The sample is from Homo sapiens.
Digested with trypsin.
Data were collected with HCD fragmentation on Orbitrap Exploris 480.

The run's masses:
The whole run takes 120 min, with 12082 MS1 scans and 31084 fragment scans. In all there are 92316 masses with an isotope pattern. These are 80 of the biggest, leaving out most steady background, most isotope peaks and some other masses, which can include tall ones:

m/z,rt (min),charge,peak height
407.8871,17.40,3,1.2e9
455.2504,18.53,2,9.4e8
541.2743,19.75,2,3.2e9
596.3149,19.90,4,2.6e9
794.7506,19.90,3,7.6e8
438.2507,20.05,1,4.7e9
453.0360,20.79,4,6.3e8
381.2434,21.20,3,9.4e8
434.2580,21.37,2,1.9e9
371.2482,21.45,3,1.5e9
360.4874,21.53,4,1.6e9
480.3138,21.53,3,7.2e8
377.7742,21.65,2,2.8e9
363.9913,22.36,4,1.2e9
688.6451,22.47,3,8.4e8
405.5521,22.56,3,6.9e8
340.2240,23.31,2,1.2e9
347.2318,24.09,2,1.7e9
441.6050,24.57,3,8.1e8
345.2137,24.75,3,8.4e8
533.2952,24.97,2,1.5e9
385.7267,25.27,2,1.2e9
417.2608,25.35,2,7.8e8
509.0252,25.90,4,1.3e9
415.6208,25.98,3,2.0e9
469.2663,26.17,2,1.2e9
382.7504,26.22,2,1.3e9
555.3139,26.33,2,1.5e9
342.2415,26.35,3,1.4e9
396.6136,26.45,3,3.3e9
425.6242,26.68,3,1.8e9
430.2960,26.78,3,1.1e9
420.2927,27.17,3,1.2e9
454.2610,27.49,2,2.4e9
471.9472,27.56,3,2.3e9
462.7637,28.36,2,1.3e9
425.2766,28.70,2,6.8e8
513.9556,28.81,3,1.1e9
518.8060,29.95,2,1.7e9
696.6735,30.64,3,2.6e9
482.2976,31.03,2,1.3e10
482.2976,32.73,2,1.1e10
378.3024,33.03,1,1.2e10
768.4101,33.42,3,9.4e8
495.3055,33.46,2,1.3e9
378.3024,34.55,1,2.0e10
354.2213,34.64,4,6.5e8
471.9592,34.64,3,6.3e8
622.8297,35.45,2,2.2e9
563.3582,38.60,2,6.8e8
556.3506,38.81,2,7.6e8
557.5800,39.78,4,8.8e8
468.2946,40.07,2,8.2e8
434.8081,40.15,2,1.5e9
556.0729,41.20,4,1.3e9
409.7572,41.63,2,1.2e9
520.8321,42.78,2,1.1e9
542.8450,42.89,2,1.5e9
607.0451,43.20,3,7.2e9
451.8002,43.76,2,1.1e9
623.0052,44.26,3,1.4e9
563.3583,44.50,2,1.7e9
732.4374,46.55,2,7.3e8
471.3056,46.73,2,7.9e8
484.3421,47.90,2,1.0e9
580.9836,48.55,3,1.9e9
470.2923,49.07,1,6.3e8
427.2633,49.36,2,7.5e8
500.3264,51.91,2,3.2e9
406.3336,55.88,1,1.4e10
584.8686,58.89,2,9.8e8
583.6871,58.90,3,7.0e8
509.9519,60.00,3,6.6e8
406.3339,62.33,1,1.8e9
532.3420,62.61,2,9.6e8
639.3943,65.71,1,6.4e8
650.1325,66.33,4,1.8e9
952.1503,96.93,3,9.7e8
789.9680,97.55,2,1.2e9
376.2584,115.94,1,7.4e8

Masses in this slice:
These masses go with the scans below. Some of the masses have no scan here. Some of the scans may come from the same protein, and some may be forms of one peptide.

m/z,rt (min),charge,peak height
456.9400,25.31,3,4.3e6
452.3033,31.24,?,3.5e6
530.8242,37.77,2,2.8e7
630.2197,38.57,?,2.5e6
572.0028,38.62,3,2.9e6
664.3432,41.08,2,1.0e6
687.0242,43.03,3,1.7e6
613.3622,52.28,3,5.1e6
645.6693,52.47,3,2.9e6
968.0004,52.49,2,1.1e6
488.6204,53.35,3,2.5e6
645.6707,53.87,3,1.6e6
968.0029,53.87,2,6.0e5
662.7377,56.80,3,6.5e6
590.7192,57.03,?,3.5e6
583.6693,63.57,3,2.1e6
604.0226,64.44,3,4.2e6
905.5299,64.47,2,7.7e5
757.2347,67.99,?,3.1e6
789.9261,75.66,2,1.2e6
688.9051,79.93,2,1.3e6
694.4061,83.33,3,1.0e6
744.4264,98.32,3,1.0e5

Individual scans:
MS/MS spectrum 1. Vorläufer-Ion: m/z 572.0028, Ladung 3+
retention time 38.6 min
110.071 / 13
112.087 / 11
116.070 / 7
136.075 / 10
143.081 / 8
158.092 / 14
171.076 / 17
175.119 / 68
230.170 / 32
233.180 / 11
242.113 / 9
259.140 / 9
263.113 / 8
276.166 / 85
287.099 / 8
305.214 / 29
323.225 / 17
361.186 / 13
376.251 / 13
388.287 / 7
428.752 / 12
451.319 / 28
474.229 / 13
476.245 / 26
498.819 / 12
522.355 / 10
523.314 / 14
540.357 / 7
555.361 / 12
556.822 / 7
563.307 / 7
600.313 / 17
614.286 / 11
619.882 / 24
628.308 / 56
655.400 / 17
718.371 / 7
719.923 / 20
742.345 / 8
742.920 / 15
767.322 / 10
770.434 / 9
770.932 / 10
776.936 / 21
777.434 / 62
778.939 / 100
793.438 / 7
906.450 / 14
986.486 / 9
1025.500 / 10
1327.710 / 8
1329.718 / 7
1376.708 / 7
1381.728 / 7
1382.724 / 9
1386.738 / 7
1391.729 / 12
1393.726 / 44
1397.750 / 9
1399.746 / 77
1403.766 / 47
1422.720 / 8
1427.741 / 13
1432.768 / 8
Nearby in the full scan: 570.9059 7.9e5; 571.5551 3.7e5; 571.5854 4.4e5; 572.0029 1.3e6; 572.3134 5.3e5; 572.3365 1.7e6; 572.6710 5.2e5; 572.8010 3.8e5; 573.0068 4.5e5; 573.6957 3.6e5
Annotation:
Imm-R-NH3	112.087
y1-NH3	158.092
y1	175.119
y2-NH3	259.140
y2	276.166
cleaved tag	305.214
b1	376.251
y4	476.245
b4++	498.819
b5++	555.361
b6++	619.882
b7++	655.400
y6	718.371
b8++	719.923
y8	906.450
Possible identities:
1. [TMTpro]-AK[TMTpro]STLEAETR (0.99)
Protein: Desmoplakin (DSP, P15924)

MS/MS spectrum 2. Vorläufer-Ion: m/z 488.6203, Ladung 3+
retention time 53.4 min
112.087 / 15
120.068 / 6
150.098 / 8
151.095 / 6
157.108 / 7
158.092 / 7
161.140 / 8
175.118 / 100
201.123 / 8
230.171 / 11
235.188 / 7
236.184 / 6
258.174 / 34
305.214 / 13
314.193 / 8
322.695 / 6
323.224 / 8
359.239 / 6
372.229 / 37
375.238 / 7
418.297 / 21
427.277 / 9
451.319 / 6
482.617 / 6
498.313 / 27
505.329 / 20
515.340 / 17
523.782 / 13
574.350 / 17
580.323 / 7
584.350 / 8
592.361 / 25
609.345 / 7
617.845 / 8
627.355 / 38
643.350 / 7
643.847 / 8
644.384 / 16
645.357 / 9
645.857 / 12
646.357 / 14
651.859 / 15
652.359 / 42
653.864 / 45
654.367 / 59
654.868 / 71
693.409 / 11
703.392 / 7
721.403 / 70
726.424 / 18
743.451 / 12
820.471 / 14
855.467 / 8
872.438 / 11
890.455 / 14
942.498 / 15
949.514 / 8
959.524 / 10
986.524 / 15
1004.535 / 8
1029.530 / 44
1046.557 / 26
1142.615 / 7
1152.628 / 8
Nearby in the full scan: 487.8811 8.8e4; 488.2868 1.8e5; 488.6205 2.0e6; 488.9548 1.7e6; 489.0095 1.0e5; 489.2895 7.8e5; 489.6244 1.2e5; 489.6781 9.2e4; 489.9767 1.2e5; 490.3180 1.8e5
Annotation:
Imm-R-NH3	112.087
y1-H2O	157.108
y1-NH3	158.092
y1	175.118
y4++	258.174
cleaved tag	305.214
y2-NH3	314.193
y5++	322.695
y6++	372.229
b1	418.297
y3-NH3	427.277
precursor-H2O+++	482.617
y4-NH3	498.313
b2	505.329
y4	515.340
y9++	523.782
b3-H2O	574.350
b3	592.361
y5-NH3	627.355
y5	644.384
a4	693.409
b4-H2O	703.392
b4	721.403
y6-NH3	726.424
y6	743.451
b5	820.471
y7-NH3	855.467
y8-NH3	942.498
b6	949.514
y8	959.524
y9-NH3	1029.530
y9	1046.557
Possible identities:
1. [TMTpro]-LSSEVEALRR (0.99)
Protein: Desmoplakin (DSP, P15924)

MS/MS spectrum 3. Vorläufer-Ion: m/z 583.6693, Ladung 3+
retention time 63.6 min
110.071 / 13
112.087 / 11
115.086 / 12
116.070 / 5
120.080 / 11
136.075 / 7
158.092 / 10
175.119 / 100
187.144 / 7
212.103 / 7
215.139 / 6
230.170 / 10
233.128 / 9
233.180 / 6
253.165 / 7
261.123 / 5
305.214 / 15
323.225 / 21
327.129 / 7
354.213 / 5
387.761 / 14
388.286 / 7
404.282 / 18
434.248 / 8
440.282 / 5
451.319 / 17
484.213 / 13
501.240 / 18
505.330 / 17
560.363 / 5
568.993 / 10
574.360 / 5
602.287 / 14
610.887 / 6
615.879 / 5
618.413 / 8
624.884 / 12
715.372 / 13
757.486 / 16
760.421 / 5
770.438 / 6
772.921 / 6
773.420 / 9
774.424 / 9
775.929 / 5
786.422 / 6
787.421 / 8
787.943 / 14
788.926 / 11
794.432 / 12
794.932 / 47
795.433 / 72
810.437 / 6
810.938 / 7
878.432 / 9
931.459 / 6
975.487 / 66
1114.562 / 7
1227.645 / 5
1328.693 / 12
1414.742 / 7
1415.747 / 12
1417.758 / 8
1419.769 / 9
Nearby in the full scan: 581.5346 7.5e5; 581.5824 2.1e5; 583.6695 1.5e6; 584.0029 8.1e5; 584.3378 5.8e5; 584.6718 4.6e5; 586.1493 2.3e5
Annotation:
Imm-R-NH3	112.087
Imm-Y	136.075
y1-NH3	158.092
y1	175.119
internal TL-CO	187.144
internal PN	212.103
internal TL	215.139
internal PY-CO	233.128
internal PY	261.123
cleaved tag	305.214
internal PND	327.129
b4++	387.761
b1	404.282
y4-NH3	484.213
y4	501.240
b2	505.330
b7++	574.360
y5	602.287
b8-H2O++	615.879
b3	618.413
b8++	624.884
y6	715.372
b4-NH3	757.486
b11++	787.943
y7	878.432
y8	975.487
y9-NH3	1114.562
y10-NH3	1227.645
y11-NH3	1328.693
Possible identities:
1. [TMTpro]-VTLRPYLTPNDR (0.99)
Protein: Aminopeptidase N (ANPEP, P15144)

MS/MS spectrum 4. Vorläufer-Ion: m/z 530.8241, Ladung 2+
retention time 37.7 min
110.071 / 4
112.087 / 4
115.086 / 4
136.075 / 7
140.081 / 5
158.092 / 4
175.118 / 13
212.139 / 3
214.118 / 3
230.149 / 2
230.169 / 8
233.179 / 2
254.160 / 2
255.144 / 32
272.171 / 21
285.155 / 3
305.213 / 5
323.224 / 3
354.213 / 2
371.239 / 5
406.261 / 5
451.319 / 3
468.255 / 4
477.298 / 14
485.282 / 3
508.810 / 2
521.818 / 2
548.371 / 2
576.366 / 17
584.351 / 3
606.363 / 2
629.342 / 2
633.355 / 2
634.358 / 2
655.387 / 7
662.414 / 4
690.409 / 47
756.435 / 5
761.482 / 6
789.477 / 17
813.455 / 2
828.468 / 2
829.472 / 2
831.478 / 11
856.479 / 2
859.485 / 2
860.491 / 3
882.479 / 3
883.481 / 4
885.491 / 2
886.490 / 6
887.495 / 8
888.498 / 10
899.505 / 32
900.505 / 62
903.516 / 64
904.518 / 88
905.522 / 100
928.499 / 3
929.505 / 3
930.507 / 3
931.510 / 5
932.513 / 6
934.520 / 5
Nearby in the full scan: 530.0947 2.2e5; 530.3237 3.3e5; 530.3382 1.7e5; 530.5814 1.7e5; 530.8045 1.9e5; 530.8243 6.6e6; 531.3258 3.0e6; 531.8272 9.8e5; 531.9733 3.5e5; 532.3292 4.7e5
Annotation:
Imm-R-NH3	112.087
y1-NH3	158.092
y1	175.118
y2-H2O	254.160
y2-NH3	255.144
y2	272.171
internal AVN	285.155
cleaved tag	305.213
y3-NH3	354.213
y3	371.239
b1	406.261
y4-NH3	468.255
b2	477.298
y4	485.282
precursor-H2O++	521.818
a3	548.371
b3	576.366
y5	584.351
y6	655.387
a4	662.414
b4	690.409
a5	761.482
b5	789.477
Possible identities:
1. [TMTpro]-TAVNVPR (0.99)
Protein: PDZ and LIM domain protein 5 (PDLIM5, Q96HC4)

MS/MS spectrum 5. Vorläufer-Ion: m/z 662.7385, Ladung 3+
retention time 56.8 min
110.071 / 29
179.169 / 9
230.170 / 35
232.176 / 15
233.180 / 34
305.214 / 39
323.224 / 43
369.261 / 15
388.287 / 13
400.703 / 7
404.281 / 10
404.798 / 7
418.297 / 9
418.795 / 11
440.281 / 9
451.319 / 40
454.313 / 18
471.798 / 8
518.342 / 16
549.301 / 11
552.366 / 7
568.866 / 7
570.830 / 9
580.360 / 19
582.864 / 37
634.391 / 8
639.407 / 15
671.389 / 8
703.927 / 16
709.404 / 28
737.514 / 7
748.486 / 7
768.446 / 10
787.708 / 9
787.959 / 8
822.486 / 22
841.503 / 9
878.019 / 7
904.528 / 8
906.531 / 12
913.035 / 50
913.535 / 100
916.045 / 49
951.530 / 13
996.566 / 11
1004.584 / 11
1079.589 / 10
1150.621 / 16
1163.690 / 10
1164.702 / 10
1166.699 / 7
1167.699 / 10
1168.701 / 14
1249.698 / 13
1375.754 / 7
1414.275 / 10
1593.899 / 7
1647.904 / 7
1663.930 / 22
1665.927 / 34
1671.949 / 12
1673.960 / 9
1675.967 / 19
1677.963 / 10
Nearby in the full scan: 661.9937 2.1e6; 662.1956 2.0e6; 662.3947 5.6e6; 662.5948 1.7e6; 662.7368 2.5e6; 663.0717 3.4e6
Annotation:
cleaved tag	305.214
b1++	369.261
b2++	418.795
y1	451.319
b3++	454.313
b4++	518.342
y2	580.360
b5++	582.864
b6++	639.407
b7++	703.927
y3	709.404
b1	737.514
b8++	768.446
y4	822.486
y5	951.530
y6	1079.589
y7	1150.621
y8	1249.698
Possible identities:
1. [TMTpro]-K[TMTpro]VAQELEEK[TMTpro] (0.99)
Protein: Apolipoprotein L1 (APOL1, O14791)

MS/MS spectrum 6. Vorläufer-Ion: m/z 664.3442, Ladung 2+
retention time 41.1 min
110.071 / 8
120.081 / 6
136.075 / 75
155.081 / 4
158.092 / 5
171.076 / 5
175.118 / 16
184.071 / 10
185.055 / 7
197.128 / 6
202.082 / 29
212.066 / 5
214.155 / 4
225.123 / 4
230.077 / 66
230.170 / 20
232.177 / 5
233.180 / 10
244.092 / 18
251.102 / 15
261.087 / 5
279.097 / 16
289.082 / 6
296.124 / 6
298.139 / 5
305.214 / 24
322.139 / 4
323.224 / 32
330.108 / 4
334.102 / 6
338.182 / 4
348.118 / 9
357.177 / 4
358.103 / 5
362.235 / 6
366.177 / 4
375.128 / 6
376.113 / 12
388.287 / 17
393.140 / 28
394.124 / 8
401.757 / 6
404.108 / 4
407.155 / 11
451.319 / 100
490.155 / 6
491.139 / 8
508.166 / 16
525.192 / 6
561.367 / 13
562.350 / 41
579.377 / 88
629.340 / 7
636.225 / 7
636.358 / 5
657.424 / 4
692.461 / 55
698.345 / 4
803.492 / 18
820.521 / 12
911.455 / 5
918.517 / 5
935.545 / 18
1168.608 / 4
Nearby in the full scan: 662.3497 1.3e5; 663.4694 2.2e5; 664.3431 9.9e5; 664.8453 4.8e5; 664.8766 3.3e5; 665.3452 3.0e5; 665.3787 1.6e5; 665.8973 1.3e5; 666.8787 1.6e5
Annotation:
Imm-Y	136.075
a2	202.082
b2-H2O	212.066
b2	230.077
internal DQ	244.092
internal DY-CO	251.102
internal DY	279.097
cleaved tag	305.214
internal DQL	357.177
b3-H2O	375.128
b3-NH3	376.113
b3	393.140
internal DYD	394.124
internal YDQ	407.155
y1	451.319
b4-H2O	490.155
b4-NH3	491.139
b4	508.166
y2-H2O	561.367
y2-NH3	562.350
y2	579.377
b5	636.225
y3	692.461
y4-NH3	803.492
y4	820.521
y5-NH3	918.517
y5	935.545
Possible identities:
1. NDYDQLQK[TMTpro] (0.99)
Protein: Desmoplakin (DSP, P15924)

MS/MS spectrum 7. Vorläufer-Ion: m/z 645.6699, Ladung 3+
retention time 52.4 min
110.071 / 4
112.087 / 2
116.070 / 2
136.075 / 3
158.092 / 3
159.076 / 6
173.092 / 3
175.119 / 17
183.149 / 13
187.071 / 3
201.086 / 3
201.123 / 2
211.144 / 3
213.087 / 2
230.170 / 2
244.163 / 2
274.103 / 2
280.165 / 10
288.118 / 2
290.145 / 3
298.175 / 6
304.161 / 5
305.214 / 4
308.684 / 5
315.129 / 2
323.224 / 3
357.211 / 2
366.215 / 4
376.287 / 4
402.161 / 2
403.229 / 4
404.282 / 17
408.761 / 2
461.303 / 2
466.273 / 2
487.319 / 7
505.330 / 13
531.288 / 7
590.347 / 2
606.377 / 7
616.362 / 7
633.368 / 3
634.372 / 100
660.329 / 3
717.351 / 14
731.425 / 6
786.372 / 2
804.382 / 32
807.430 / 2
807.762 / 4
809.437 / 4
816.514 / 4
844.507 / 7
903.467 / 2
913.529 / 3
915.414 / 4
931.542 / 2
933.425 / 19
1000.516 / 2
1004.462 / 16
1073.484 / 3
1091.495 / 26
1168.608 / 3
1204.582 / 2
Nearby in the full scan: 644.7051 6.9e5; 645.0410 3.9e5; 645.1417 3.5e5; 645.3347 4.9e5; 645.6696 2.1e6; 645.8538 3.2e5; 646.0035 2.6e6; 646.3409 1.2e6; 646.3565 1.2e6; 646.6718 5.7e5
Annotation:
Imm-R-NH3	112.087
y1-NH3	158.092
internal SA	159.076
internal AE-CO	173.092
y1	175.119
internal PI-CO	183.149
internal GE	187.071
internal AE	201.086
internal IS	201.123
internal PI	211.144
internal ESG	274.103
internal PIS-H2O	280.165
internal SAE	288.118
internal PIS	298.175
y2	304.161
cleaved tag	305.214
internal GEQ	315.129
a1	376.287
internal SGEQ	402.161
y3	403.229
b1	404.282
b2-H2O	487.319
b2	505.330
y4	531.288
a3	606.377
b3-H2O	616.362
b3	634.372
y5	660.329
y6	717.351
b4	731.425
y7-H2O	786.372
y7	804.382
a5	816.514
b5	844.507
b6-H2O	913.529
y8-H2O	915.414
b6	931.542
y8	933.425
y9	1004.462
y10-H2O	1073.484
y10	1091.495
y11	1204.582
Possible identities:
1. [TMTpro]-VTEPISAESGEQVER (0.99)
Protein: Apolipoprotein L1 (APOL1, O14791)

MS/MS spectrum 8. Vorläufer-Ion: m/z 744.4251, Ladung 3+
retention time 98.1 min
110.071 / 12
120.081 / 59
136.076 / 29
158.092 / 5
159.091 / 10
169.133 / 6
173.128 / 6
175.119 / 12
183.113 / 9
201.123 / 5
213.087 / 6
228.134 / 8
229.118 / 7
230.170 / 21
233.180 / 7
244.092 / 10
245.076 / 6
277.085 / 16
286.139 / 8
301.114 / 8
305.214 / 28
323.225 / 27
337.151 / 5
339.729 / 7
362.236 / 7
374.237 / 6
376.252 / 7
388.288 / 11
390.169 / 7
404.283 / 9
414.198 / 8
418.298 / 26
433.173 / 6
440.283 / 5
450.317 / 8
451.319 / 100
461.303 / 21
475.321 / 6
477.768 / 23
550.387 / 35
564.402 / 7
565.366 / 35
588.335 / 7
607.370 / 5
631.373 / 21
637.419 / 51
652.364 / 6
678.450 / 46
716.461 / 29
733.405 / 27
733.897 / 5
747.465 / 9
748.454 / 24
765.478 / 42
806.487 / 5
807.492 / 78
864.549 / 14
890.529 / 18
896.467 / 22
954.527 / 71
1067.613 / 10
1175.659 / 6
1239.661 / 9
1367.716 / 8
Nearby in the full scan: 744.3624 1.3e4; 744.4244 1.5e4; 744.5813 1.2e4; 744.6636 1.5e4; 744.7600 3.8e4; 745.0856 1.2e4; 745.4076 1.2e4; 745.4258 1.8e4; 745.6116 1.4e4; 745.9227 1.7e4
Annotation:
Imm-F	120.081
internal QV	228.134
internal N[Deamidated]Q	244.092
internal EM[Oxidation]	277.085
internal IGN[Deamidated]	286.139
internal GN[Deamidated]Q	301.114
cleaved tag	305.214
y4-H2O++	374.237
internal LEM[Oxidation]	390.169
internal IGN[Deamidated]Q	414.198
b1	418.298
internal M[Oxidation]IGN[Deamidated]	433.173
y1	451.319
y2	550.387
b2	565.366
y3	637.419
b3	678.450
y4-H2O	747.465
y4-NH3	748.454
y4	765.478
b4	807.492
y5	864.549
b5-CH4SO	890.529
b5	954.527
b6	1067.613
b8-CH4SO	1175.659
b8	1239.661
b9	1367.716
Possible identities:
1. [TMTpro]-LFLEM[Oxidation]IGN[Deamidated]QVQSVK[TMTpro] (0.85)
2. none of these (0.15)
Protein: Tumor necrosis factor receptor superfamily member 11B (TNFRSF11B, O00300)

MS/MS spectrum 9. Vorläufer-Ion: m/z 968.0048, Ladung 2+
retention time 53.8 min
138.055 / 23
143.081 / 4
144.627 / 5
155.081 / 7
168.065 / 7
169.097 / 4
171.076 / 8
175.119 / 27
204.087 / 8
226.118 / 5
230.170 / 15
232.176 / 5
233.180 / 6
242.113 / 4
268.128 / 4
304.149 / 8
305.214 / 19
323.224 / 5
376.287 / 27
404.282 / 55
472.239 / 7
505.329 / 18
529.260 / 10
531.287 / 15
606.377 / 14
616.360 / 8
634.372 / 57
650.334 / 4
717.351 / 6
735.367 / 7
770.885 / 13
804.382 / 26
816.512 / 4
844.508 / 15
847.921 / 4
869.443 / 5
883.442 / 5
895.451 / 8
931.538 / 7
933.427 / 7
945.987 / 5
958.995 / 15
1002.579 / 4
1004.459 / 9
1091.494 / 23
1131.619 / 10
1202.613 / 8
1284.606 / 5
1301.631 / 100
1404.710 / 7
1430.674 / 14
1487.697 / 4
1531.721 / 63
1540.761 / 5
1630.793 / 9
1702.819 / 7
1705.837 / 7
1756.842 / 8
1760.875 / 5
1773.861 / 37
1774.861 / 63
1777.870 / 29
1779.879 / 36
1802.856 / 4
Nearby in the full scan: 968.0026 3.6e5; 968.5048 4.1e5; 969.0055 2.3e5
The same neutral mass as scan 7, at another charge. Recurring here: scan 7's b6, y1, y4, y6, y7, y8, y9 and y10.
Annotation:
y1	175.119
cleaved tag	305.214
a1	376.287
b1	404.282
b2	505.329
y4	531.287
a3	606.377
b3-H2O	616.360
b3	634.372
y6	717.351
y7	804.382
a5	816.512
b5	844.508
b6	931.538
y8	933.427
precursor-H2O++	958.995
b7	1002.579
y9	1004.459
y10	1091.494
b8	1131.619
y12-NH3	1284.606
y12	1301.631
b11	1404.710
y13	1430.674
y14	1531.721
b14	1760.875
Possible identities:
1. [TMTpro]-VTEPISAESGEQVER (0.99)
Protein: Apolipoprotein L1 (APOL1, O14791)

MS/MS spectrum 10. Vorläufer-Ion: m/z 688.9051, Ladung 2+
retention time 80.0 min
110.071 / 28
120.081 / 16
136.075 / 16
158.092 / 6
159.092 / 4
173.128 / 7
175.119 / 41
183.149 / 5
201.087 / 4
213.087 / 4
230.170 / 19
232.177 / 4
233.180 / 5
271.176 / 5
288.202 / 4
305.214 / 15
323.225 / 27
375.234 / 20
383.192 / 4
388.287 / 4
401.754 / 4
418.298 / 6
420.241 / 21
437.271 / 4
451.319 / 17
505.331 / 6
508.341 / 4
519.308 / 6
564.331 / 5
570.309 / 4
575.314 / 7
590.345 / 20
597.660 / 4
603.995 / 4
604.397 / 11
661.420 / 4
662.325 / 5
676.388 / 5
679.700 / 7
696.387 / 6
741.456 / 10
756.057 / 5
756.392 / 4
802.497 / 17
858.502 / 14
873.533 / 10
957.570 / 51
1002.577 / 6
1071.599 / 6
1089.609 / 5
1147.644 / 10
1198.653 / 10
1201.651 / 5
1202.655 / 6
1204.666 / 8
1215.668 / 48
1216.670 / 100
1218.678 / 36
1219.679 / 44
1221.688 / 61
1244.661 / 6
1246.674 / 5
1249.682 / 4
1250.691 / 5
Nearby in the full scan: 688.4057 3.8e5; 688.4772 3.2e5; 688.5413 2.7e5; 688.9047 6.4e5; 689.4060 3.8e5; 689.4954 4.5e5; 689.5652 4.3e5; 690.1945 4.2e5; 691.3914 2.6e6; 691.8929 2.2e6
Annotation:
y1-NH3	158.092
y1	175.119
y2-NH3	271.176
y2	288.202
cleaved tag	305.214
y3	375.234
b1	420.241
b2	519.308
y5	575.314
b3	590.345
b5	802.497
y8	858.502
b6	873.533
y9	957.570
b7	1002.577
b8-H2O	1071.599
b8	1089.609
Possible identities:
1. [TMTpro]-DVAVIAESIR (0.99)
Protein: Adenosine deaminase 2 (ADA2, Q9NZK5)

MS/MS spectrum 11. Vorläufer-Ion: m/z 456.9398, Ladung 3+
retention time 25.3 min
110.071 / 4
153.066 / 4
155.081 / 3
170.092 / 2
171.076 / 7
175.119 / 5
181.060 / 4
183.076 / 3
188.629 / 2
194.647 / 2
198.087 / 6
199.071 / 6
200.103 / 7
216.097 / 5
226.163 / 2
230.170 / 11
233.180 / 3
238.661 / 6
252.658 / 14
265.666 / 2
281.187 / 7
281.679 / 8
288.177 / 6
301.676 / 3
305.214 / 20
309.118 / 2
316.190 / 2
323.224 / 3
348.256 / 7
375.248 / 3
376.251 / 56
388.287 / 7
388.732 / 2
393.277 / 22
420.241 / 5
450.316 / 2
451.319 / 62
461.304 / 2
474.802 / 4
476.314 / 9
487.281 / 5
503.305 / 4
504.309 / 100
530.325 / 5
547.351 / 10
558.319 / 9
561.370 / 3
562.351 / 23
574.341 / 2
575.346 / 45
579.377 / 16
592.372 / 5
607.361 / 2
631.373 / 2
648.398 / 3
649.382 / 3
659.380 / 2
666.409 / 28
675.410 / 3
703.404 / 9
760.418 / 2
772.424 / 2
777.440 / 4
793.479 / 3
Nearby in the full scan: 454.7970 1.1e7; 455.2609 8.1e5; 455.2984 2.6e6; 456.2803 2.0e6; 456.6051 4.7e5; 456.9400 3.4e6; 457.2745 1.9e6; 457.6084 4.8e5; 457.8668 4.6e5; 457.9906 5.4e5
Annotation:
internal QS-H2O	198.087
internal QA	200.103
internal QS	216.097
y1++	226.163
y2-NH3++	281.679
cleaved tag	305.214
a1	348.256
b1	376.251
y4-H2O++	388.732
y1	451.319
a2	476.314
b2-NH3	487.281
b2	504.309
a3	547.351
b3-NH3	558.319
y2-H2O	561.370
y2-NH3	562.351
b3	575.346
y2	579.377
y3-H2O	648.398
y3-NH3	649.382
y3	666.409
a4	675.410
b4	703.404
b5-H2O	772.424
y4-NH3	777.440
Possible identities:
1. [TMTpro]-AQAQSQK[TMTpro] (0.99)
Protein: Large ribosomal subunit protein eL34 (RPL34, P49207)

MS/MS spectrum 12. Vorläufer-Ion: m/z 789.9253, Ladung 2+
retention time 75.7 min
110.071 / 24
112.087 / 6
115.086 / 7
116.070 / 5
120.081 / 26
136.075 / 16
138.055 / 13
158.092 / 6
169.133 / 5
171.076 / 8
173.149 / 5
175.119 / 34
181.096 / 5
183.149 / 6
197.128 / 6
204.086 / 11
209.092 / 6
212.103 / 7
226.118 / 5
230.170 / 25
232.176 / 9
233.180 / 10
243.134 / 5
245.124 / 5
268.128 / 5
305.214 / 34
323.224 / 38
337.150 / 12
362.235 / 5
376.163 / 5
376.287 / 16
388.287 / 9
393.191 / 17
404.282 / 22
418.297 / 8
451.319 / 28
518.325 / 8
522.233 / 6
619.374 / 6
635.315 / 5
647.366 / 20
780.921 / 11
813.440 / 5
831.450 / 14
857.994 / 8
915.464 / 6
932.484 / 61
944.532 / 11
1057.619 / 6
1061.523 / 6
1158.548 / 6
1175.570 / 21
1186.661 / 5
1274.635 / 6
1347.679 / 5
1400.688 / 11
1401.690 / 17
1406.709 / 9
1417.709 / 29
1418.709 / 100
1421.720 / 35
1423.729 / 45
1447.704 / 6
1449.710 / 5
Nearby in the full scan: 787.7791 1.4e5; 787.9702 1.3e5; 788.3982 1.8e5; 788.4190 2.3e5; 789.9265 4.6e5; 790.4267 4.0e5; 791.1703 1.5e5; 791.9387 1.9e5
Annotation:
Imm-R-NH3	112.087
y1-NH3	158.092
y1	175.119
y2-NH3	245.124
cleaved tag	305.214
y3-NH3	376.163
a1	376.287
y3	393.191
b1	404.282
b2	518.325
y4	522.233
a3	619.374
y5	635.315
b3	647.366
precursor-H2O++	780.921
b5-H2O	813.440
b5	831.450
y8-NH3	915.464
y8	932.484
b6	944.532
b7	1057.619
y9	1061.523
y10-NH3	1158.548
y10	1175.570
b8	1186.661
Possible identities:
1. [TMTpro]-VNEPSILEMSR (0.99)
Protein: Apolipoprotein L1 (APOL1, O14791)

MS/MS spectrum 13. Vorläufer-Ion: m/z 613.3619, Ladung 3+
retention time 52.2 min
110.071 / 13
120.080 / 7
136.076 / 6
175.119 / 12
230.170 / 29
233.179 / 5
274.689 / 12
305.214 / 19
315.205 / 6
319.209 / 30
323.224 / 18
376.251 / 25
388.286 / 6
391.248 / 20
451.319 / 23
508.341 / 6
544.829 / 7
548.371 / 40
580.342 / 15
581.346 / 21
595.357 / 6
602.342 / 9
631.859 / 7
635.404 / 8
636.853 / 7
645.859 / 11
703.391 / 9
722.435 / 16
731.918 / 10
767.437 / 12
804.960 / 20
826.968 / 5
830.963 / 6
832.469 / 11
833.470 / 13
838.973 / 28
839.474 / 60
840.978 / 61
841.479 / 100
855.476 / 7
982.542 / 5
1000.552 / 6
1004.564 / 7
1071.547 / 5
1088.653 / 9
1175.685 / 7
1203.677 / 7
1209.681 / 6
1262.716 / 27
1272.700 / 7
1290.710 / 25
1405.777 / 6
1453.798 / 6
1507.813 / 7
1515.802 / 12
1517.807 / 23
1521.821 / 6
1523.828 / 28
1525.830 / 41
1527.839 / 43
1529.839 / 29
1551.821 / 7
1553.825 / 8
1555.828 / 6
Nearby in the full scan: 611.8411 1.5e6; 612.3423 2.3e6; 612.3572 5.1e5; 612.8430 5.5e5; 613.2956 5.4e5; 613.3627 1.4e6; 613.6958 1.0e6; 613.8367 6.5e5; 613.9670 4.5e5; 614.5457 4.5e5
Annotation:
Imm-F	120.080
y2++	274.689
cleaved tag	305.214
b3++	315.205
b1	376.251
y1	451.319
y2	548.371
b9++	602.342
y3	635.404
b10-H2O++	636.853
b10++	645.859
y4	722.435
y11++	731.918
b7-NH3	1000.552
a9	1175.685
b9	1203.677
y9	1209.681
a10	1262.716
b10-H2O	1272.700
b10	1290.710
Possible identities:
1. [TMTpro]-APRPFGSVSSPK[TMTpro] (0.99)
Protein: PDZ and LIM domain protein 5 (PDLIM5, Q96HC4)

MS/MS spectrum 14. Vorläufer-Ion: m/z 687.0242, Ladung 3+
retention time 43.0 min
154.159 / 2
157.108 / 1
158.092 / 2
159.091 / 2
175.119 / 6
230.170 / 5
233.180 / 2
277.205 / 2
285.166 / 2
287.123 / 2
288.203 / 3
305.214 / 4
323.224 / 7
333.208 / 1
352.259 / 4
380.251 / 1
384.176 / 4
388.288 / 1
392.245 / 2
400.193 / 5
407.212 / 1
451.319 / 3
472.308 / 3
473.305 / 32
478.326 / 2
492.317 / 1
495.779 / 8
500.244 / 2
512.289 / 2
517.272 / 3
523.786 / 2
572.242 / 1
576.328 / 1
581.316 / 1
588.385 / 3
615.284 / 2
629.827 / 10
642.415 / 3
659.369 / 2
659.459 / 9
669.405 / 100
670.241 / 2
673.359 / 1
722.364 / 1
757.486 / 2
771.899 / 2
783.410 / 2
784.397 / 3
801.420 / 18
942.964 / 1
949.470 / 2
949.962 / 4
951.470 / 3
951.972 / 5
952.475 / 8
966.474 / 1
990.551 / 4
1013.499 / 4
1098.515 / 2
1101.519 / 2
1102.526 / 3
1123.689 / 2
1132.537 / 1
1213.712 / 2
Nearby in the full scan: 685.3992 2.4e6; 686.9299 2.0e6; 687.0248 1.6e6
Annotation:
y1-H2O	157.108
y1-NH3	158.092
Imm-W	159.091
y1	175.119
cleaved tag	305.214
b1	392.245
y5-NH3	500.244
y5	517.272
b6++	523.786
b3	576.328
b8++	629.827
y7	673.359
b10++	722.364
b11++	771.899
y8-H2O	783.410
y8-NH3	784.397
y8	801.420
y10	1013.499
Possible identities:
1. [TMTpro]-SPSWQRPN[Deamidated]QGVPSTGR (0.99)
Protein: PDZ and LIM domain protein 5 (PDLIM5, Q96HC4)

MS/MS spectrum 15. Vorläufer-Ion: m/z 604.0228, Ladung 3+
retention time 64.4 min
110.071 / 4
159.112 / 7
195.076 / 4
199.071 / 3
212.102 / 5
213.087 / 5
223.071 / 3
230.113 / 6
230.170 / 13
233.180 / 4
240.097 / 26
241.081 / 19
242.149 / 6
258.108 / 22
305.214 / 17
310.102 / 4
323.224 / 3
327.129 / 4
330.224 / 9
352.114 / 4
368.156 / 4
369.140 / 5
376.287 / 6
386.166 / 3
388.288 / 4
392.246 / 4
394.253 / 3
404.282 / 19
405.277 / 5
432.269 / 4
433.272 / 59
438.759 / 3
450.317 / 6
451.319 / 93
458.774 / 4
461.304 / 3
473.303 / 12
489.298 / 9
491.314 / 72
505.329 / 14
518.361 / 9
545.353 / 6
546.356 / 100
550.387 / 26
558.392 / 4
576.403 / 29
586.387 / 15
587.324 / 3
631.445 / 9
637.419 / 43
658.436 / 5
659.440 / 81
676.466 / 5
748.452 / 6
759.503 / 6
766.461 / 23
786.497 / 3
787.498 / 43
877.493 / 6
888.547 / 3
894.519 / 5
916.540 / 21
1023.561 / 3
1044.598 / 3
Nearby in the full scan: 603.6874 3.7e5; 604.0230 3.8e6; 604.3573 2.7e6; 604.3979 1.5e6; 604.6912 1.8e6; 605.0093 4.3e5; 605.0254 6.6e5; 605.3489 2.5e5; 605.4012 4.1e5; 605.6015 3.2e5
Annotation:
internal QE-CO	230.113
internal QE-H2O	240.097
internal LQ	242.149
internal QE	258.108
cleaved tag	305.214
internal QEQ-H2O	368.156
internal QEQ	386.166
a1	405.277
b1	433.272
y5-H2O++	438.759
y1	451.319
a2	518.361
b2	546.356
y2	550.387
a3	631.445
y3	637.419
b3	659.440
y4-H2O	748.452
a4	759.503
y4	766.461
b4	787.498
y5-NH3	877.493
a5	888.547
y5	894.519
b5	916.540
y6	1023.561
b6	1044.598
Possible identities:
1. [TMTpro]-QLLQEQESVK[TMTpro] (0.99)
Protein: Desmoplakin (DSP, P15924)

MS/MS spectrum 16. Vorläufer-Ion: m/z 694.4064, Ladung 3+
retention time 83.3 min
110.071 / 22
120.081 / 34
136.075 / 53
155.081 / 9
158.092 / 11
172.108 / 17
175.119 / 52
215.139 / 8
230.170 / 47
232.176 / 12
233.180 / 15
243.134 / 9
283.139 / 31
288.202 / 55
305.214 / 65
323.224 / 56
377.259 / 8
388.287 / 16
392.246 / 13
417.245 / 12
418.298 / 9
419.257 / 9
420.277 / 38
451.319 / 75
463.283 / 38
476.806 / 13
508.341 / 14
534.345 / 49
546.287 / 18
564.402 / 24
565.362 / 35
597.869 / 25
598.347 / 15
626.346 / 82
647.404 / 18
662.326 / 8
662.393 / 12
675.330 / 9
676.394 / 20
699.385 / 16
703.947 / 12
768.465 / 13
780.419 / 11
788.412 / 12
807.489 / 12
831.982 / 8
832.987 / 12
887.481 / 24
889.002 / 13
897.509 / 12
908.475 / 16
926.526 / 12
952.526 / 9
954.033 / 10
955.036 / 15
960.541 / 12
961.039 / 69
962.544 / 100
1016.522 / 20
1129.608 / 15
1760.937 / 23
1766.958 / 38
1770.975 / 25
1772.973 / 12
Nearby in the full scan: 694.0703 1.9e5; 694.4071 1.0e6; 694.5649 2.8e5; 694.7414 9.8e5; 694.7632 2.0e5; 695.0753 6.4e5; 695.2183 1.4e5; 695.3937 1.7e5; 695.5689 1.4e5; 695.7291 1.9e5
Annotation:
y1-NH3	158.092
y1	175.119
y2	288.202
cleaved tag	305.214
y3	417.245
b1	419.257
b3++	476.806
y4	546.287
b5++	597.869
b6++	647.404
y5	675.330
b7++	703.947
b8++	768.465
y6	788.412
y11++	831.982
b9++	832.987
y7	887.481
b10-NH3++	889.002
b10++	897.509
y8	1016.522
y9	1129.608
Possible identities:
1. [TMTpro]-NTK[TMTpro]IEVLEEELR (0.99)
Protein: Desmoplakin (DSP, P15924)

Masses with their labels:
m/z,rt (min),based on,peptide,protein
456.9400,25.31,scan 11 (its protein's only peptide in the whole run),[TMTpro]-AQAQSQK[TMTpro],RPL34 (rests on one peptide)
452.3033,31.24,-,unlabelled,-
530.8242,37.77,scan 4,[TMTpro]-TAVNVPR,PDLIM5
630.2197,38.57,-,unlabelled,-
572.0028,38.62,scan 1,[TMTpro]-AK[TMTpro]STLEAETR,DSP
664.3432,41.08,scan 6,NDYDQLQK[TMTpro],DSP
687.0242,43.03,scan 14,[TMTpro]-SPSWQRPN[Deamidated]QGVPSTGR,PDLIM5
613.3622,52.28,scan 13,[TMTpro]-APRPFGSVSSPK[TMTpro],PDLIM5
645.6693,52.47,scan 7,[TMTpro]-VTEPISAESGEQVER,APOL1
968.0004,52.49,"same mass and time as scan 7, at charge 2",[TMTpro]-VTEPISAESGEQVER,APOL1
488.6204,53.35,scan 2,[TMTpro]-LSSEVEALRR,DSP
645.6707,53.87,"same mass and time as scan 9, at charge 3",[TMTpro]-VTEPISAESGEQVER,APOL1
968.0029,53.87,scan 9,[TMTpro]-VTEPISAESGEQVER,APOL1
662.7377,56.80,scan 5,[TMTpro]-K[TMTpro]VAQELEEK[TMTpro],APOL1
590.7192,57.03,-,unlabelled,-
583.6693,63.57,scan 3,[TMTpro]-VTLRPYLTPNDR,ANPEP
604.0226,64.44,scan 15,[TMTpro]-QLLQEQESVK[TMTpro],DSP
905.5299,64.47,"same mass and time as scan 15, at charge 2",[TMTpro]-QLLQEQESVK[TMTpro],DSP
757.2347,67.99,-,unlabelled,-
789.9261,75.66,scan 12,[TMTpro]-VNEPSILEMSR,APOL1
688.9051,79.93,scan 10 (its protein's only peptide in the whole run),[TMTpro]-DVAVIAESIR,ADA2 (rests on one peptide)
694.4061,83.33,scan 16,[TMTpro]-NTK[TMTpro]IEVLEEELR,DSP
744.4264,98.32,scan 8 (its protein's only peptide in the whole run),[TMTpro]-LFLEM[Oxidation]IGN[Deamidated]QVQSVK[TMTpro],TNFRSF11B (rests on one peptide)

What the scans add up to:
- Scans 1, 2, 6, 15 and 16: 5 peptides of Desmoplakin (DSP, P15924). These scans cover residues 1031-1042, 1137-1144, 1657-1676 and 1839-1848 of its 2871 residues.
- Scans 4, 13 and 14: 3 peptides of PDZ and LIM domain protein 5 (PDLIM5, Q96HC4). These scans cover residues 128-139, 199-205 and 360-375 of its 596 residues.
- Scans 5, 7, 9 and 12: 3 peptides of Apolipoprotein L1 (APOL1, O14791). These scans cover residues 306-331 and 373-381 of its 398 residues.